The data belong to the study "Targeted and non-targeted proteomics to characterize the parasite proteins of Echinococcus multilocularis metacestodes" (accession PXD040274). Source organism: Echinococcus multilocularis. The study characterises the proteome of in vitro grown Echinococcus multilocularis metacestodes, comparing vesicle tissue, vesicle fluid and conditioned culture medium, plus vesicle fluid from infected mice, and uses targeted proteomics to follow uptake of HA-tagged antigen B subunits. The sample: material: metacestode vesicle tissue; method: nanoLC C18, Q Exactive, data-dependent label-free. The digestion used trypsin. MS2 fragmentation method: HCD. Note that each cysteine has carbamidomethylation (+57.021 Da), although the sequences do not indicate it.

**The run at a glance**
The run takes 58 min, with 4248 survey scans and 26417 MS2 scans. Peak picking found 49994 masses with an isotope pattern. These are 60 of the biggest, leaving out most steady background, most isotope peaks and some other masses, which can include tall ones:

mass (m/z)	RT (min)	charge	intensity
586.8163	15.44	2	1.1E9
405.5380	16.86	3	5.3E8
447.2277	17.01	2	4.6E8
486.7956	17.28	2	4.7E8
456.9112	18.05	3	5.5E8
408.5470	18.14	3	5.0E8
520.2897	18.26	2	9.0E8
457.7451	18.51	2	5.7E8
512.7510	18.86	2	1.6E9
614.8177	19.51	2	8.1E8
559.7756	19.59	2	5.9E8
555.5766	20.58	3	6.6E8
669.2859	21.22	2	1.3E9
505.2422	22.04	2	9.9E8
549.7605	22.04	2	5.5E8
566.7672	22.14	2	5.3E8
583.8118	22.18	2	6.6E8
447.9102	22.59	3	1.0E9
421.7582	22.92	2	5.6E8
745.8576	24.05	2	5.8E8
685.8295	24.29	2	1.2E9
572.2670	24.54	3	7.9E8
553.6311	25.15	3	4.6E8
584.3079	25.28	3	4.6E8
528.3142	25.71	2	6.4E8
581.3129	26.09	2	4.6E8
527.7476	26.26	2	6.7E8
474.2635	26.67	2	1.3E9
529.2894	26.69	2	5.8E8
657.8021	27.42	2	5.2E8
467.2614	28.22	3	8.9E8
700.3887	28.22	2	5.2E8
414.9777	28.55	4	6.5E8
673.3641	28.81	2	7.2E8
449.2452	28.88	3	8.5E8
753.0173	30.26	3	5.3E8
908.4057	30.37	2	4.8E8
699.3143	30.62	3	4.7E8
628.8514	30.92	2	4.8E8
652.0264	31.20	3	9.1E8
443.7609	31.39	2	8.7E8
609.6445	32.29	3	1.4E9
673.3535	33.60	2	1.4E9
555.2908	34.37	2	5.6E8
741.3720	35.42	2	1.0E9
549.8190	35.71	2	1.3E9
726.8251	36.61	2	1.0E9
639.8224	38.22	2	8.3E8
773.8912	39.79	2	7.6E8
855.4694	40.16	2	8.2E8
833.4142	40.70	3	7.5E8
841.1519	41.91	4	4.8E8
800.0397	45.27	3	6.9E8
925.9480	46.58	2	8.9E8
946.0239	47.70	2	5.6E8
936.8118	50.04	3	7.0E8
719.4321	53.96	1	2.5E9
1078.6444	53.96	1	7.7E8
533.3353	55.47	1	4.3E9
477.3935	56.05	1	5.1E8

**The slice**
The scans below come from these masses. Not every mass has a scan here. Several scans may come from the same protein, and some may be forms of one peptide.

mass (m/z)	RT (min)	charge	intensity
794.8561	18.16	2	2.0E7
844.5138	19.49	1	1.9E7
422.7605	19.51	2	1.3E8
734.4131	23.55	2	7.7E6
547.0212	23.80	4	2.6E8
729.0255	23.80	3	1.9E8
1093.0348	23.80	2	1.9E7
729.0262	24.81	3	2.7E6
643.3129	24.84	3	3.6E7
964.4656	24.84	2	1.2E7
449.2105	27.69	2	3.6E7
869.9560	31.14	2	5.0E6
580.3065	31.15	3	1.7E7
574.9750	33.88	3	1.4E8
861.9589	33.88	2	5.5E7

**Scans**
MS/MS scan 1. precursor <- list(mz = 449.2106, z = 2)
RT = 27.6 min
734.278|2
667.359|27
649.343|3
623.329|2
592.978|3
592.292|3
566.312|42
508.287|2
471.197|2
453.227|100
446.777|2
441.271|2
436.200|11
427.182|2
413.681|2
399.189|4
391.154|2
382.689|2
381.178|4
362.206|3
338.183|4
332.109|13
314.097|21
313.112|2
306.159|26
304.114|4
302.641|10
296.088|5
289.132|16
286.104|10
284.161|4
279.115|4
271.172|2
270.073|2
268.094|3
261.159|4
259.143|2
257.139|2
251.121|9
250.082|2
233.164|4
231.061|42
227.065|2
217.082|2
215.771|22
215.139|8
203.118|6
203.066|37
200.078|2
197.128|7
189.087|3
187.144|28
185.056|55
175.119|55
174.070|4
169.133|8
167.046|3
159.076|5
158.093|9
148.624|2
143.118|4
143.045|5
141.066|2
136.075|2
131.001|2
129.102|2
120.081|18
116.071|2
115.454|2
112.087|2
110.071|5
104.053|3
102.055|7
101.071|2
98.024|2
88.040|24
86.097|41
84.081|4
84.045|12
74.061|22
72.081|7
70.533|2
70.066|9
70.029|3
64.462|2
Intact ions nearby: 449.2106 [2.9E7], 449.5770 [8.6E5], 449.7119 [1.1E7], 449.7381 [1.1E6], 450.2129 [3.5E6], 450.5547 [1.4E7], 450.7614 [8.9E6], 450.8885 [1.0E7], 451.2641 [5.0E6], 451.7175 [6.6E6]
Explained peaks:
- 175.119: y1
- 306.159: y2
- 453.227: y3
- 566.312: y4
- 667.359: y5
- 231.061: b2
- 332.109: b3
- 158.093: y1-NH3
- 289.132: y2-NH3
- 436.200: y3-NH3
- 649.343: y5-H2O
- 382.689: y6-H2O^2
- 314.097: b3-H2O
- 427.182: b4-H2O
- 88.040: a1
- 203.066: a2
- 304.114: a3
- 187.144: int(TL-CO)
- 189.087: int(DT-CO)
- 197.128: int(TL-H2O)
- 215.139: int(TL)
- 217.082: int(DT)
- 233.164: int(LF-CO)
- 251.121: int(FM-CO)
- 261.159: int(LF)
- 279.115: int(FM)
- 362.206: int(TLF)
- 74.061: immonium T
- 86.097: immonium L/I
- 104.053: immonium M
- 112.087: immonium R-NH3
- 120.081: immonium F
Peptide candidates:
* DDTLFMR (confidence 0.99)

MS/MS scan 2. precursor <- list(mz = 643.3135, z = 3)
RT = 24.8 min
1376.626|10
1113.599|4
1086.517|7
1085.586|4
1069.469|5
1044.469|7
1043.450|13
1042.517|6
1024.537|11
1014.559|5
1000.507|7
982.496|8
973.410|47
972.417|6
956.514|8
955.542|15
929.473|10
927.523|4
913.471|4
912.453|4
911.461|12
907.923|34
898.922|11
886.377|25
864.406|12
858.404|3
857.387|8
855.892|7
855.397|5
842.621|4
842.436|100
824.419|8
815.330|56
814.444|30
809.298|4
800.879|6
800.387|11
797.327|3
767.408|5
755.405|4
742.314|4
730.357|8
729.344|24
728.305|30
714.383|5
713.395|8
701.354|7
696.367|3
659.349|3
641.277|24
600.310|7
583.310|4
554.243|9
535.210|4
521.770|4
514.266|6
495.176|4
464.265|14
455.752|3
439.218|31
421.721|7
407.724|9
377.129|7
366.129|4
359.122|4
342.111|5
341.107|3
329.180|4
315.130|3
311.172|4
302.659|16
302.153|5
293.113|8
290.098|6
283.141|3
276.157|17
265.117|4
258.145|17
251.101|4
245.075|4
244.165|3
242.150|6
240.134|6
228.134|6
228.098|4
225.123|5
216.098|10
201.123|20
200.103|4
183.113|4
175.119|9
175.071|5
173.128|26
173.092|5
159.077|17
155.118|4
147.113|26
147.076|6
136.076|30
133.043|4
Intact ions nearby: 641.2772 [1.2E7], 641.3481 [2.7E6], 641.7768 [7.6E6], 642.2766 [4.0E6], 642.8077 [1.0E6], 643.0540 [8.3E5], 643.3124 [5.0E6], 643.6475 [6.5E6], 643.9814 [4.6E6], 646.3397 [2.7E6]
Explained peaks:
- 147.113: y1
- 276.157: y2
- 439.218: y3
- 554.243: y4
- 641.277: y5
- 728.305: y6
- 886.377: y8
- 973.410: y9
- 864.406: y15^2
- 907.923: y16^2
- 201.123: b2
- 329.180: b3
- 713.395: b6
- 842.436: b7
- 421.721: b7^2
- 258.145: y2-H2O
- 797.327: y7-H2O
- 1069.469: y10-NH3
- 855.397: y15-H2O^2
- 855.892: y15-NH3^2
- 898.922: y16-H2O^2
- 183.113: b2-H2O
- 311.172: b3-H2O
- 696.367: b6-NH3
- 824.419: b7-H2O
- 1024.537: b9-H2O
- 173.128: a2
- 814.444: a7
- 147.076: int(SS-CO)
- 159.077: int(SA)
- 175.071: int(SS)
- 216.098: int(SQ)
- 242.150: int(QL)
- 245.075: int(DE)
- 265.117: int(YE-CO)
- 290.098: int(SSD)
- 293.113: int(YE)
- 366.129: int(SDY)
- 377.129: int(SSSD)
- 136.076: immonium Y
Peptide candidates:
* ISQLRDEISASSSDYEK (confidence 0.99)

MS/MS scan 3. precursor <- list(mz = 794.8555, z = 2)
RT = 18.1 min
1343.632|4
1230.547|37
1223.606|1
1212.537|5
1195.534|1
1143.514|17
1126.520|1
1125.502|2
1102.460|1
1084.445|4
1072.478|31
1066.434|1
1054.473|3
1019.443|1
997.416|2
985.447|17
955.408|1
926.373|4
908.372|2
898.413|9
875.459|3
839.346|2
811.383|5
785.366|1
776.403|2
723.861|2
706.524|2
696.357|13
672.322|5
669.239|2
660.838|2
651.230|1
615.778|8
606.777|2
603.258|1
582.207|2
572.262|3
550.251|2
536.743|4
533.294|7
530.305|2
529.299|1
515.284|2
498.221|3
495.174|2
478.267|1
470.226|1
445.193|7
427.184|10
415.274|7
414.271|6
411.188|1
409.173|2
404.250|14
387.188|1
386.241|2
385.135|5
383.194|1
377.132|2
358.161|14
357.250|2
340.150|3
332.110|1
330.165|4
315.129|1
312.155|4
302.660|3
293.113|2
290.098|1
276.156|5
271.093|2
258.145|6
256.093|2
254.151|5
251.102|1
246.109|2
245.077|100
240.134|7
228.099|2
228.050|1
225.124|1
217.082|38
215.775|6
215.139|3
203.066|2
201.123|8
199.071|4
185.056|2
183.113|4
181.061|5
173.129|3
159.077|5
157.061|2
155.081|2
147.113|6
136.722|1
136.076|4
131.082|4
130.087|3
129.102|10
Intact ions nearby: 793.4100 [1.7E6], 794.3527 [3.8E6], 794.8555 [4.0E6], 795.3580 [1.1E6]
Explained peaks:
- 147.113: y1
- 276.156: y2
- 404.250: y3
- 533.294: y4
- 696.357: y5
- 811.383: y6
- 898.413: y7
- 985.447: y8
- 1072.478: y9
- 536.743: y9^2
- 1143.514: y10
- 572.262: y10^2
- 1230.547: y11
- 615.778: y11^2
- 1343.632: y12
- 672.322: y12^2
- 245.077: b2
- 358.161: b3
- 445.193: b4
- 603.258: b6
- 129.102: y1-H2O
- 130.087: y1-NH3
- 258.145: y2-H2O
- 386.241: y3-H2O
- 515.284: y4-H2O
- 1054.473: y9-H2O
- 1125.502: y10-H2O
- 1212.537: y11-H2O
- 606.777: y11-H2O^2
- 340.150: b3-H2O
- 427.184: b4-H2O
- 498.221: b5-H2O
- 217.082: a2
- 330.165: a3
- 131.082: int(SA-CO)
- 159.077: int(SA)
- 173.129: int(IS-CO)
- 183.113: int(IS-H2O)
- 185.056: int(SD-H2O)
- 201.123: int(IS)
- 203.066: int(SD)
- 228.099: int(SAS-H2O)
- 246.109: int(SAS)
- 290.098: int(SSD)
- 293.113: int(YE)
- 377.132: int(SSSD)
- 387.188: int(EKE)
- 495.174: int(SDYE)
- 550.251: int(YEKE)
- 136.076: immonium Y
Peptide candidates:
* DEISASSSDYEKEK at M+1 (confidence 0.99)

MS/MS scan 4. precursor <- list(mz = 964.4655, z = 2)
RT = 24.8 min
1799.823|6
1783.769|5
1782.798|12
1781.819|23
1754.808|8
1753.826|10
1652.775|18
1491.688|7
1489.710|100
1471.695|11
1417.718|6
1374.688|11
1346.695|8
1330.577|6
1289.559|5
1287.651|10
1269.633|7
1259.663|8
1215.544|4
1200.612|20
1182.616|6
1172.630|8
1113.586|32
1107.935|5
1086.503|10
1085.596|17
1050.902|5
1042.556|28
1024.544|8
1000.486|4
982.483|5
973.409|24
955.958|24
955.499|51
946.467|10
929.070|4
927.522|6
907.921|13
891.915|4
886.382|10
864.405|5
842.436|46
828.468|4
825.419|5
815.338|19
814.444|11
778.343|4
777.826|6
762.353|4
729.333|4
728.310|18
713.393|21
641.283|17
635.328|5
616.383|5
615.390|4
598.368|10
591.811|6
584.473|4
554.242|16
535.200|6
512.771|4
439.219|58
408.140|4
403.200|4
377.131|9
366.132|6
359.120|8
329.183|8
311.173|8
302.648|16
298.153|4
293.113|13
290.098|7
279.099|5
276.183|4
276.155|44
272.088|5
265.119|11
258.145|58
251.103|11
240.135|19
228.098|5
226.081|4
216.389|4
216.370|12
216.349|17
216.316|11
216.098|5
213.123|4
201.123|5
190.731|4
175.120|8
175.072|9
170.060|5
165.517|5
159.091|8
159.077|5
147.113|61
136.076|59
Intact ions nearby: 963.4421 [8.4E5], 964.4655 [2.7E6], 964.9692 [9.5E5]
The same neutral mass as scan 2, at another charge and at about the same time. The peaks in common include scan 2's y3, y4, y5, y6, y8, y9, y15^2 and y16^2.
Explained peaks:
- 147.113: y1
- 276.155: y2
- 439.219: y3
- 554.242: y4
- 641.283: y5
- 728.310: y6
- 815.338: y7
- 886.382: y8
- 973.409: y9
- 1086.503: y10
- 1215.544: y11
- 1330.577: y12
- 864.405: y15^2
- 907.921: y16^2
- 201.123: b2
- 329.183: b3
- 598.368: b5
- 713.393: b6
- 842.436: b7
- 1042.556: b9
- 1113.586: b10
- 1200.612: b11
- 1287.651: b12
- 1374.688: b13
- 1489.710: b14
- 1652.775: b15
- 1781.819: b16
- 258.145: y2-H2O
- 311.173: b3-H2O
- 825.419: b7-NH3
- 1024.544: b9-H2O
- 512.771: b9-H2O^2
- 1182.616: b11-H2O
- 591.811: b11-H2O^2
- 1269.633: b12-H2O
- 635.328: b12-H2O^2
- 1471.695: b14-H2O
- 814.444: a7
- 1085.596: a10
- 1172.630: a11
- 1259.663: a12
- 1346.695: a13
- 1753.826: a16
- 955.958: precursor-NH3^2
- 159.077: int(SA)
- 175.072: int(SS)
- 216.098: int(SQ)
- 251.103: int(DY-CO)
- 265.119: int(YE-CO)
- 272.088: int(SSD-H2O)
- 279.099: int(DY)
- 290.098: int(SSD)
- 293.113: int(YE)
- 366.132: int(SDY)
- 377.131: int(SSSD)
- 408.140: int(DYE)
- 136.076: immonium Y
Peptide candidates:
* ISQLRDEISASSSDYEK (confidence 0.99)

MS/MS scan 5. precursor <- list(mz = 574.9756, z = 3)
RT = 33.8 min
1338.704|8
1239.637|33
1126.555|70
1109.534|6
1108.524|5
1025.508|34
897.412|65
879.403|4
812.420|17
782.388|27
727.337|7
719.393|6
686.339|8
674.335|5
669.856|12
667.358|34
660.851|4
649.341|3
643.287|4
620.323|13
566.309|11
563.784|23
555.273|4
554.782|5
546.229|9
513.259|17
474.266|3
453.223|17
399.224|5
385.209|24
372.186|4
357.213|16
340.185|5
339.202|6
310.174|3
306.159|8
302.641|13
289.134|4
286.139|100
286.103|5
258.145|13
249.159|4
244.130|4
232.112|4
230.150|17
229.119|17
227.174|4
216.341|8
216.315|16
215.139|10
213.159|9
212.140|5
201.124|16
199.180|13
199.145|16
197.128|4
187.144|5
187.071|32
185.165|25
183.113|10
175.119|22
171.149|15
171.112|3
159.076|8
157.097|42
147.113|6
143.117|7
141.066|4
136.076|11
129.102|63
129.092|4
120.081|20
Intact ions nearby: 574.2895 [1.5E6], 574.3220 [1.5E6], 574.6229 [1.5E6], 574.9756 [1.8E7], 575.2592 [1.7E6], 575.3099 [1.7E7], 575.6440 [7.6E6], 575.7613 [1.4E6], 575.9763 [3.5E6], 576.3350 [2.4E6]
Compared with scan 1, the neutral mass is about 825.50 Da heavier. Recurring here: scan 1's y1, y2, y3, y4 and y5.
Explained peaks:
- 175.119: y1
- 306.159: y2
- 453.223: y3
- 566.309: y4
- 667.358: y5
- 782.388: y6
- 897.412: y7
- 1025.508: y8
- 513.259: y8^2
- 1126.555: y9
- 563.784: y9^2
- 1239.637: y10
- 620.323: y10^2
- 1338.704: y11
- 669.856: y11^2
- 719.393: y12^2
- 812.420: y14^2
- 157.097: b2
- 286.139: b3
- 385.209: b4
- 289.134: y2-NH3
- 649.341: y5-H2O
- 879.403: y7-H2O
- 1109.534: y9-NH3
- 554.782: y9-H2O^2
- 555.273: y9-NH3^2
- 660.851: y11-H2O^2
- 129.102: a2
- 258.145: a3
- 357.213: a4
- 159.076: int(GE-CO)
- 171.149: int(VV-CO)
- 185.165: int(VI-CO)
- 187.071: int(GE)
- 187.144: int(IT-CO)
- 197.128: int(IT-H2O)
- 199.145: int(VV)
- 201.124: int(EV-CO)
- 212.140: int(TK-H2O)
- 213.159: int(VI)
- 215.139: int(IT)
- 229.119: int(EV)
- 230.150: int(TK)
- 244.130: int(KD)
- 120.081: immonium F
Peptide candidates:
* VGEVVITKDDTLFMR (confidence 0.99)

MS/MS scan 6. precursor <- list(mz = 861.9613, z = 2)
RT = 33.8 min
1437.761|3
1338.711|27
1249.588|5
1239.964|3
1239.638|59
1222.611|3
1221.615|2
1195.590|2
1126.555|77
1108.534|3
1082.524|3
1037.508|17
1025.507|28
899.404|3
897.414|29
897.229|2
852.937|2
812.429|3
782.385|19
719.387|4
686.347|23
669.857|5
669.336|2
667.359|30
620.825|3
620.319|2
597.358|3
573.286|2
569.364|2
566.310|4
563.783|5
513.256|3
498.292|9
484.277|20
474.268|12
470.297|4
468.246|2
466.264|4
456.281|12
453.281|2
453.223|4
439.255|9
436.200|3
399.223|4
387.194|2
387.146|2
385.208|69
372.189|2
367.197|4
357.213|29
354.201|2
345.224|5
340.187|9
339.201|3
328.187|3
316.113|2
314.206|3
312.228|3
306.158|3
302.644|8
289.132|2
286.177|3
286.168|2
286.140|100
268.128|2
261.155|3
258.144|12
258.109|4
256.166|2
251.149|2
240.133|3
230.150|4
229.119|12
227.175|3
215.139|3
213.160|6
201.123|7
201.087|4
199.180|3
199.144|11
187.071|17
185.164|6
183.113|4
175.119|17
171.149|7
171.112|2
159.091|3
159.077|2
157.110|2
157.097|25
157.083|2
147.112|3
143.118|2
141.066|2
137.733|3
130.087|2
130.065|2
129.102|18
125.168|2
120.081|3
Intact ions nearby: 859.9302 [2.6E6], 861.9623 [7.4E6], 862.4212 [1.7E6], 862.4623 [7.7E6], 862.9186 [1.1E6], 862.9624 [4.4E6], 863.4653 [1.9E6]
Same neutral mass as scan 5, in a different charge state and at about the same time. Recurring here: scan 5's y9, y9^2, y10, y10^2, y11, y11^2, y12^2 and y14^2.
Explained peaks:
- 175.119: y1
- 306.158: y2
- 453.223: y3
- 566.310: y4
- 667.359: y5
- 782.385: y6
- 897.414: y7
- 1025.507: y8
- 513.256: y8^2
- 1126.555: y9
- 563.783: y9^2
- 1239.638: y10
- 620.319: y10^2
- 1338.711: y11
- 669.857: y11^2
- 1437.761: y12
- 719.387: y12^2
- 812.429: y14^2
- 157.097: b2
- 286.140: b3
- 385.208: b4
- 484.277: b5
- 597.358: b6
- 289.132: y2-NH3
- 436.200: y3-NH3
- 1108.534: y9-H2O
- 1221.615: y10-H2O
- 1222.611: y10-NH3
- 268.128: b3-H2O
- 367.197: b4-H2O
- 466.264: b5-H2O
- 129.102: a2
- 258.144: a3
- 357.213: a4
- 456.281: a5
- 569.364: a6
- 159.077: int(GE-CO)
- 171.149: int(VV-CO)
- 185.164: int(VI-CO)
- 187.071: int(GE)
- 199.144: int(VV)
- 201.123: int(EV-CO)
- 213.160: int(VI)
- 215.139: int(IT)
- 229.119: int(EV)
- 230.150: int(TK)
- 312.228: int(VVI)
- 314.206: int(VIT)
- 328.187: int(EVV)
- 120.081: immonium F
- 620.825: y10^2 iso1
Peptide candidates:
* VGEVVITKDDTLFMR (confidence 0.99)

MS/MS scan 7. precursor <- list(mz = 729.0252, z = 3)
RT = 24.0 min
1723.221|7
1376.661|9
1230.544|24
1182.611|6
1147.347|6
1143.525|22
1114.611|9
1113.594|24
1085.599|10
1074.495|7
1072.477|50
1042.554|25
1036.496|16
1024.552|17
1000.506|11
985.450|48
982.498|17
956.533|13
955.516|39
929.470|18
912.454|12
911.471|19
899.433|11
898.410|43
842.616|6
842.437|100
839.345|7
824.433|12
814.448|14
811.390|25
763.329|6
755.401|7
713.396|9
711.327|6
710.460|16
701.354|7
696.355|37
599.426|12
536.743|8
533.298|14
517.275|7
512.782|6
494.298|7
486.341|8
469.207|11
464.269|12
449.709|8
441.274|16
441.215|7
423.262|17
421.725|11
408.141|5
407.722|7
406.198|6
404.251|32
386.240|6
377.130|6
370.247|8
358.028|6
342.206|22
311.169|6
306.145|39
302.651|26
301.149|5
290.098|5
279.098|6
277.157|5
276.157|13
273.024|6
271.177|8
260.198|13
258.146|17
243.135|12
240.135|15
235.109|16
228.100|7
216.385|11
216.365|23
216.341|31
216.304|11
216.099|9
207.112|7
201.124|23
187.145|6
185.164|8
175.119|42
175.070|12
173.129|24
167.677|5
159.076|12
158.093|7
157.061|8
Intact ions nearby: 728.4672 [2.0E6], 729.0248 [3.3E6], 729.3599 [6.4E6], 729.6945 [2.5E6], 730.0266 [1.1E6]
Compared with scan 2, this peptide measures about 257.14 Da heavier. The peaks in common include that scan's b2, b6, b7, b7^2 and y2. Shifted by that mass: scan 2's y1 to 404.251 (y3 here), y3 to 696.355 (y5 here), y4 to 811.390 (y6 here), y5 to 898.410 (y7 here), y6 to 985.450 (y8 here).
Explained peaks:
- 276.157: y2
- 404.251: y3
- 533.298: y4
- 696.355: y5
- 811.390: y6
- 406.198: y6^2
- 898.410: y7
- 449.709: y7^2
- 985.450: y8
- 1072.477: y9
- 536.743: y9^2
- 1143.525: y10
- 1230.544: y11
- 1036.496: y18^2
- 201.124: b2
- 713.396: b6
- 842.437: b7
- 421.725: b7^2
- 955.516: b8
- 1042.554: b9
- 1113.594: b10
- 258.146: y2-H2O
- 386.240: y3-H2O
- 311.169: b3-H2O
- 824.433: b7-H2O
- 1024.552: b9-H2O
- 512.782: b9-H2O^2
- 1182.611: b11-H2O
- 173.129: a2
- 814.448: a7
- 1085.599: a10
- 157.061: int(SS-H2O)
- 159.076: int(SA)
- 175.070: int(SS)
- 216.099: int(SQ)
- 243.135: int(EI)
- 279.098: int(DY)
- 290.098: int(SSD)
- 377.130: int(SSSD)
- 408.141: int(DYE)
Peptide candidates:
* ISQLRDEISASSSDYEKEK (confidence 0.99)

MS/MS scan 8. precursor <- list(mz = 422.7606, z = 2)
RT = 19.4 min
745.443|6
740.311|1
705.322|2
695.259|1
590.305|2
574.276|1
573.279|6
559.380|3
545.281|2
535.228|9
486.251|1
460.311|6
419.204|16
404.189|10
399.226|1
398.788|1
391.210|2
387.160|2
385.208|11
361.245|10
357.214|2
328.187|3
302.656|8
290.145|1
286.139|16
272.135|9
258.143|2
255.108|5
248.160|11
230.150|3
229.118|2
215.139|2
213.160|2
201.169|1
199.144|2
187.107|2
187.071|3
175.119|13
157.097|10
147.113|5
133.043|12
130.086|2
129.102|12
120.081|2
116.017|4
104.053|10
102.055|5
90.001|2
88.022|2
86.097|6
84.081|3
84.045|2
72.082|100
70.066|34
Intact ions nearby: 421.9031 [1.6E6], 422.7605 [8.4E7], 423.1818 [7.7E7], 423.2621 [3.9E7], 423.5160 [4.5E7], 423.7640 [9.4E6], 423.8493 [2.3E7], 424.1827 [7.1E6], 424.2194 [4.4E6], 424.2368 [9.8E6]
Relative to scan 5, this peptide measures about 878.40 Da lighter. Shared peaks include that scan's b2, b3 and b4. Shifted by that mass: that scan's y8 to 147.113 (y1 here), y9 to 248.160 (y2 here), y10 to 361.245 (y3 here), y11 to 460.311 (y4 here).
Explained peaks:
- 147.113: y1
- 248.160: y2
- 361.245: y3
- 460.311: y4
- 559.380: y5
- 745.443: y7
- 157.097: b2
- 286.139: b3
- 385.208: b4
- 130.086: y1-NH3
- 230.150: y2-H2O
- 129.102: a2
- 258.143: a3
- 357.214: a4
- 187.071: int(GE)
- 199.144: int(VV)
- 213.160: int(VI)
- 215.139: int(IT)
- 229.118: int(EV)
- 328.187: int(EVV)
- 72.082: immonium V
- 84.045: immonium E-H2O
- 84.081: immonium K-NH3
- 86.097: immonium L/I
- 102.055: immonium E
Peptide candidates:
* VGEVVITK (confidence 0.99)
Probable co-eluting peptide: DRFPGCMNDR, 3+, precursor 423.18. Ions: y1 175.119, b2 272.135, y2 290.145, y3 404.189, b3 419.204, y4 535.228, b5 573.279, y5 695.259

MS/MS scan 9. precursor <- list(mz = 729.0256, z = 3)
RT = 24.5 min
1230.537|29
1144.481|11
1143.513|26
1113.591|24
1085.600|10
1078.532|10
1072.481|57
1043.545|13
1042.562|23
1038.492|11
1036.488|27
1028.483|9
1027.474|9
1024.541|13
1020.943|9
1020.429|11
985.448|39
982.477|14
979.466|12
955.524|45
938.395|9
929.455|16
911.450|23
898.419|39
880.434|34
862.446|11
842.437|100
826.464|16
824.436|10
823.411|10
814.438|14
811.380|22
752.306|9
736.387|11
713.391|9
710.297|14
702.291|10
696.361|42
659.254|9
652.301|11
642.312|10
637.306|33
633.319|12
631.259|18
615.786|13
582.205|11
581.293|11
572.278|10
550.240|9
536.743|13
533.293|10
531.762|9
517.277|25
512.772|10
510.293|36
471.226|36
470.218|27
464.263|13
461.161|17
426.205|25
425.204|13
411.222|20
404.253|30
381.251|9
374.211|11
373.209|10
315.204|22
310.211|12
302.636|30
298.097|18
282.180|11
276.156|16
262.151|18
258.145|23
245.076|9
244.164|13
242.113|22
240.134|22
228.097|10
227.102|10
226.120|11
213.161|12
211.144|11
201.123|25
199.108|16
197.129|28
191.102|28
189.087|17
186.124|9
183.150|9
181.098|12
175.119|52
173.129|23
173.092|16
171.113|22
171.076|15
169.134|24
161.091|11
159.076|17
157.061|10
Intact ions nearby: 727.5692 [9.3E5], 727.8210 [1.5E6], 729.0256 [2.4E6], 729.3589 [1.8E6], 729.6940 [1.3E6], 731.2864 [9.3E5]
The same precursor as scan 7. Shared peaks include scan 7's y6, y7, y8, y9, y9^2, y10, y11 and y18^2.
Explained peaks:
- 276.156: y2
- 404.253: y3
- 533.293: y4
- 696.361: y5
- 811.380: y6
- 898.419: y7
- 985.448: y8
- 1072.481: y9
- 536.743: y9^2
- 1143.513: y10
- 1230.537: y11
- 615.786: y11^2
- 1036.488: y18^2
- 201.123: b2
- 713.391: b6
- 842.437: b7
- 955.524: b8
- 1042.562: b9
- 1113.591: b10
- 258.145: y2-H2O
- 1027.474: y18-H2O^2
- 824.436: b7-H2O
- 1024.541: b9-H2O
- 512.772: b9-H2O^2
- 173.129: a2
- 814.438: a7
- 1085.600: a10
Peptide candidates:
* ISQLRDEISASSSDYEKEK (confidence 0.99)

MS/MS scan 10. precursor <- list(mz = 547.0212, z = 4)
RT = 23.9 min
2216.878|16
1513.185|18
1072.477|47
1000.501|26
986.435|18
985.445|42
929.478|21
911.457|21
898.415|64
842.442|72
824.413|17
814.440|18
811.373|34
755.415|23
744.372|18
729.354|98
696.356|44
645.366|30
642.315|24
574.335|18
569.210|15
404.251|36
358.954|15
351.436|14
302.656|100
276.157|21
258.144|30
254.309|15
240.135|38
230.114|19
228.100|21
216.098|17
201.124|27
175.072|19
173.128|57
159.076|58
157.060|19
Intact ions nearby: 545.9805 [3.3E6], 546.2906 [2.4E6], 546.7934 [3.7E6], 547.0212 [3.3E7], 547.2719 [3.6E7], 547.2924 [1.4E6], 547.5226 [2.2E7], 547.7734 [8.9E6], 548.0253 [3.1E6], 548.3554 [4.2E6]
Same neutral mass as scan 9, in a different charge state. Shared peaks include that scan's b2, b7, y2, y3, y5, y7, y8 and y9.
Explained peaks:
- 276.157: y2
- 404.251: y3
- 696.356: y5
- 898.415: y7
- 985.445: y8
- 1072.477: y9
- 201.124: b2
- 842.442: b7
- 258.144: y2-H2O
- 173.128: a2
- 814.440: a7
- 157.060: int(SS-H2O)
- 159.076: int(SA)
- 175.072: int(SS)
- 216.098: int(SQ)
Peptide candidates:
* ISQLRDEISASSSDYEKEK (confidence 0.98)

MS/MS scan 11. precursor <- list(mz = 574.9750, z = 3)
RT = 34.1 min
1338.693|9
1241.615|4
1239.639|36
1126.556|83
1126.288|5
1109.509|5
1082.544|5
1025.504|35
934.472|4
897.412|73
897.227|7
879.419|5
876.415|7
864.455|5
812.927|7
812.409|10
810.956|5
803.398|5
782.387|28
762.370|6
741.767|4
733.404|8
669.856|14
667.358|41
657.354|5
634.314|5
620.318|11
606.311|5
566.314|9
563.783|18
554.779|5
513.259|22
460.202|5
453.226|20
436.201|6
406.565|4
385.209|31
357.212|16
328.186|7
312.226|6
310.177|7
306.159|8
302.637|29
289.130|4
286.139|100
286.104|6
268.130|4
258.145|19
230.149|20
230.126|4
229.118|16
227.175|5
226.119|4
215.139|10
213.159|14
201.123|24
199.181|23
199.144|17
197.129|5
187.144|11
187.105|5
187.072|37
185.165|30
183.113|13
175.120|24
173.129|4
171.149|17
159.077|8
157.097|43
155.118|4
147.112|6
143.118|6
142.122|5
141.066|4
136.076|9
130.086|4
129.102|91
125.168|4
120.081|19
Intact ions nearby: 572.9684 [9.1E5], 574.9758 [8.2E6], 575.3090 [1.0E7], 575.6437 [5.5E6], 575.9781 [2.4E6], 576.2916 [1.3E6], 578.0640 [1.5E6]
The same precursor as scan 5 and at about the same time. Shared peaks include scan 5's y8, y8^2, y9, y9^2, y10, y10^2, y11 and y11^2.
Explained peaks:
- 175.120: y1
- 306.159: y2
- 453.226: y3
- 566.314: y4
- 667.358: y5
- 782.387: y6
- 897.412: y7
- 1025.504: y8
- 513.259: y8^2
- 1126.556: y9
- 563.783: y9^2
- 1239.639: y10
- 620.318: y10^2
- 1338.693: y11
- 669.856: y11^2
- 157.097: b2
- 286.139: b3
- 385.209: b4
- 289.130: y2-NH3
- 436.201: y3-NH3
- 554.779: y9-H2O^2
- 268.130: b3-H2O
- 129.102: a2
- 258.145: a3
- 357.212: a4
- 159.077: int(GE-CO)
- 171.149: int(VV-CO)
- 185.165: int(VI-CO)
- 187.072: int(GE)
- 187.144: int(IT-CO)
- 197.129: int(IT-H2O)
- 199.144: int(VV)
- 201.123: int(EV-CO)
- 213.159: int(VI)
- 215.139: int(IT)
- 229.118: int(EV)
- 230.149: int(TK)
- 310.177: int(EVV-H2O)
- 312.226: int(VVI)
- 328.186: int(EVV)
- 460.202: int(TKDD)
- 120.081: immonium F
Peptide candidates:
* VGEVVITKDDTLFMR (confidence 0.99)

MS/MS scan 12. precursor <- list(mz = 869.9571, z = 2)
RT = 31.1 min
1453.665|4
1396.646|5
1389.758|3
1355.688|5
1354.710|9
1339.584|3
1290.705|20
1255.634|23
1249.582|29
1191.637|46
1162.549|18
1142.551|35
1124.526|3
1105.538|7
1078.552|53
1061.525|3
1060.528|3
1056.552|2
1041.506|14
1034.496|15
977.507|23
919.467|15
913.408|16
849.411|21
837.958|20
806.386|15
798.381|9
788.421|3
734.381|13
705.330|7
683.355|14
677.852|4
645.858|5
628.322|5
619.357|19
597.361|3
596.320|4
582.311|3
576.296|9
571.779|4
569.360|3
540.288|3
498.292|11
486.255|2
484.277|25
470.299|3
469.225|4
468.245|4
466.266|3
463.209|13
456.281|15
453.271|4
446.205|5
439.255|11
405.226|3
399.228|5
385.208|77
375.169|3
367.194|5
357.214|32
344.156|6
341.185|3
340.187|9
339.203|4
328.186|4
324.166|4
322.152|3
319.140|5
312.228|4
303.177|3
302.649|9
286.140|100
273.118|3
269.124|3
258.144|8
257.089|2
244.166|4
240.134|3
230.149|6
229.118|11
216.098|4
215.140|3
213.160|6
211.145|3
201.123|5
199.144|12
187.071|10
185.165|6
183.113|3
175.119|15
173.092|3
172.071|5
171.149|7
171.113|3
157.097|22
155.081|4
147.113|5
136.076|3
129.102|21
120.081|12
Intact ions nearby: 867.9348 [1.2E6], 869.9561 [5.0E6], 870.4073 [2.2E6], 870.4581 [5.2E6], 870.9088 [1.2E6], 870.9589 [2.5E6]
Relative to scan 6, this peptide measures about 15.99 Da heavier. Recurring here: that scan's b2, b3, b4, b5, b6 and y1. Shifted by that mass: that scan's y2 to 322.152, y3 to 469.225, y4 to 582.311, y5 to 683.355, y6 to 798.381.
Explained peaks:
- 175.119: y1
- 322.152: y2
- 469.225: y3
- 582.311: y4
- 683.355: y5
- 798.381: y6
- 913.408: y7
- 1041.506: y8
- 1142.551: y9
- 571.779: y9^2
- 1255.634: y10
- 628.322: y10^2
- 1354.710: y11
- 677.852: y11^2
- 157.097: b2
- 286.140: b3
- 385.208: b4
- 484.277: b5
- 597.361: b6
- 1056.552: b10
- 405.226: y3-CH4SO
- 619.357: y5-CH4SO
- 734.381: y6-CH4SO
- 849.411: y7-CH4SO
- 977.507: y8-CH4SO
- 1078.552: y9-CH4SO
- 1191.637: y10-CH4SO
- 596.320: y10-CH4SO^2
- 1290.705: y11-CH4SO
- 645.858: y11-CH4SO^2
- 367.194: b4-H2O
- 466.266: b5-H2O
- 129.102: a2
- 258.144: a3
- 357.214: a4
- 456.281: a5
- 837.958: precursor-CH4SO^2
- 171.149: int(VV-CO)
- 185.165: int(VI-CO)
- 187.071: int(GE)
- 199.144: int(VV)
- 201.123: int(EV-CO)
- 213.160: int(VI)
- 215.140: int(IT)
- 229.118: int(EV)
- 230.149: int(TK)
- 312.228: int(VVI)
- 328.186: int(EVV)
- 120.081: immonium F
Peptide candidates:
* VGEVVITKDDTLFM[Oxidation]R (confidence 0.99)

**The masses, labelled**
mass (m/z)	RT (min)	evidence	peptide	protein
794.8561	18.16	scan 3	DEISASSSDYEKEK at M+1	Heat shock protein 60 (A0A068XUP7)
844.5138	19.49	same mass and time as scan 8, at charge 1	VGEVVITK	Heat shock protein 60 (A0A068XUP7)
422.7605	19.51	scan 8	VGEVVITK	Heat shock protein 60 (A0A068XUP7)
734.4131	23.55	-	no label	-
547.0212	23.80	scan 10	ISQLRDEISASSSDYEKEK	Heat shock protein 60 (A0A068XUP7)
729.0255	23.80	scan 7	ISQLRDEISASSSDYEKEK	Heat shock protein 60 (A0A068XUP7)
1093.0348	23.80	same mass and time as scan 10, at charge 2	ISQLRDEISASSSDYEKEK	Heat shock protein 60 (A0A068XUP7)
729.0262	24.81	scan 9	ISQLRDEISASSSDYEKEK	Heat shock protein 60 (A0A068XUP7)
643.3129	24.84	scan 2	ISQLRDEISASSSDYEK	Heat shock protein 60 (A0A068XUP7)
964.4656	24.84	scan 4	ISQLRDEISASSSDYEK	Heat shock protein 60 (A0A068XUP7)
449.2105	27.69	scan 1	DDTLFMR	Heat shock protein 60 (A0A068XUP7)
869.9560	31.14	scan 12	VGEVVITKDDTLFM[Oxidation]R	Heat shock protein 60 (A0A068XUP7)
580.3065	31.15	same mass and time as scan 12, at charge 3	VGEVVITKDDTLFM[Oxidation]R	Heat shock protein 60 (A0A068XUP7)
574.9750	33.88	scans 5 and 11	VGEVVITKDDTLFMR	Heat shock protein 60 (A0A068XUP7)
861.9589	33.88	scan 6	VGEVVITKDDTLFMR	Heat shock protein 60 (A0A068XUP7)

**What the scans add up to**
- Scans 1, 2, 3, 4, 5, 6, 7, 8, 9, 10, 11 and 12: 6 peptides of Heat shock protein 60 (EmuJ_001190900, A0A068XUP7). These scans cover residues 341-355 and 367-385 of its 568 residues.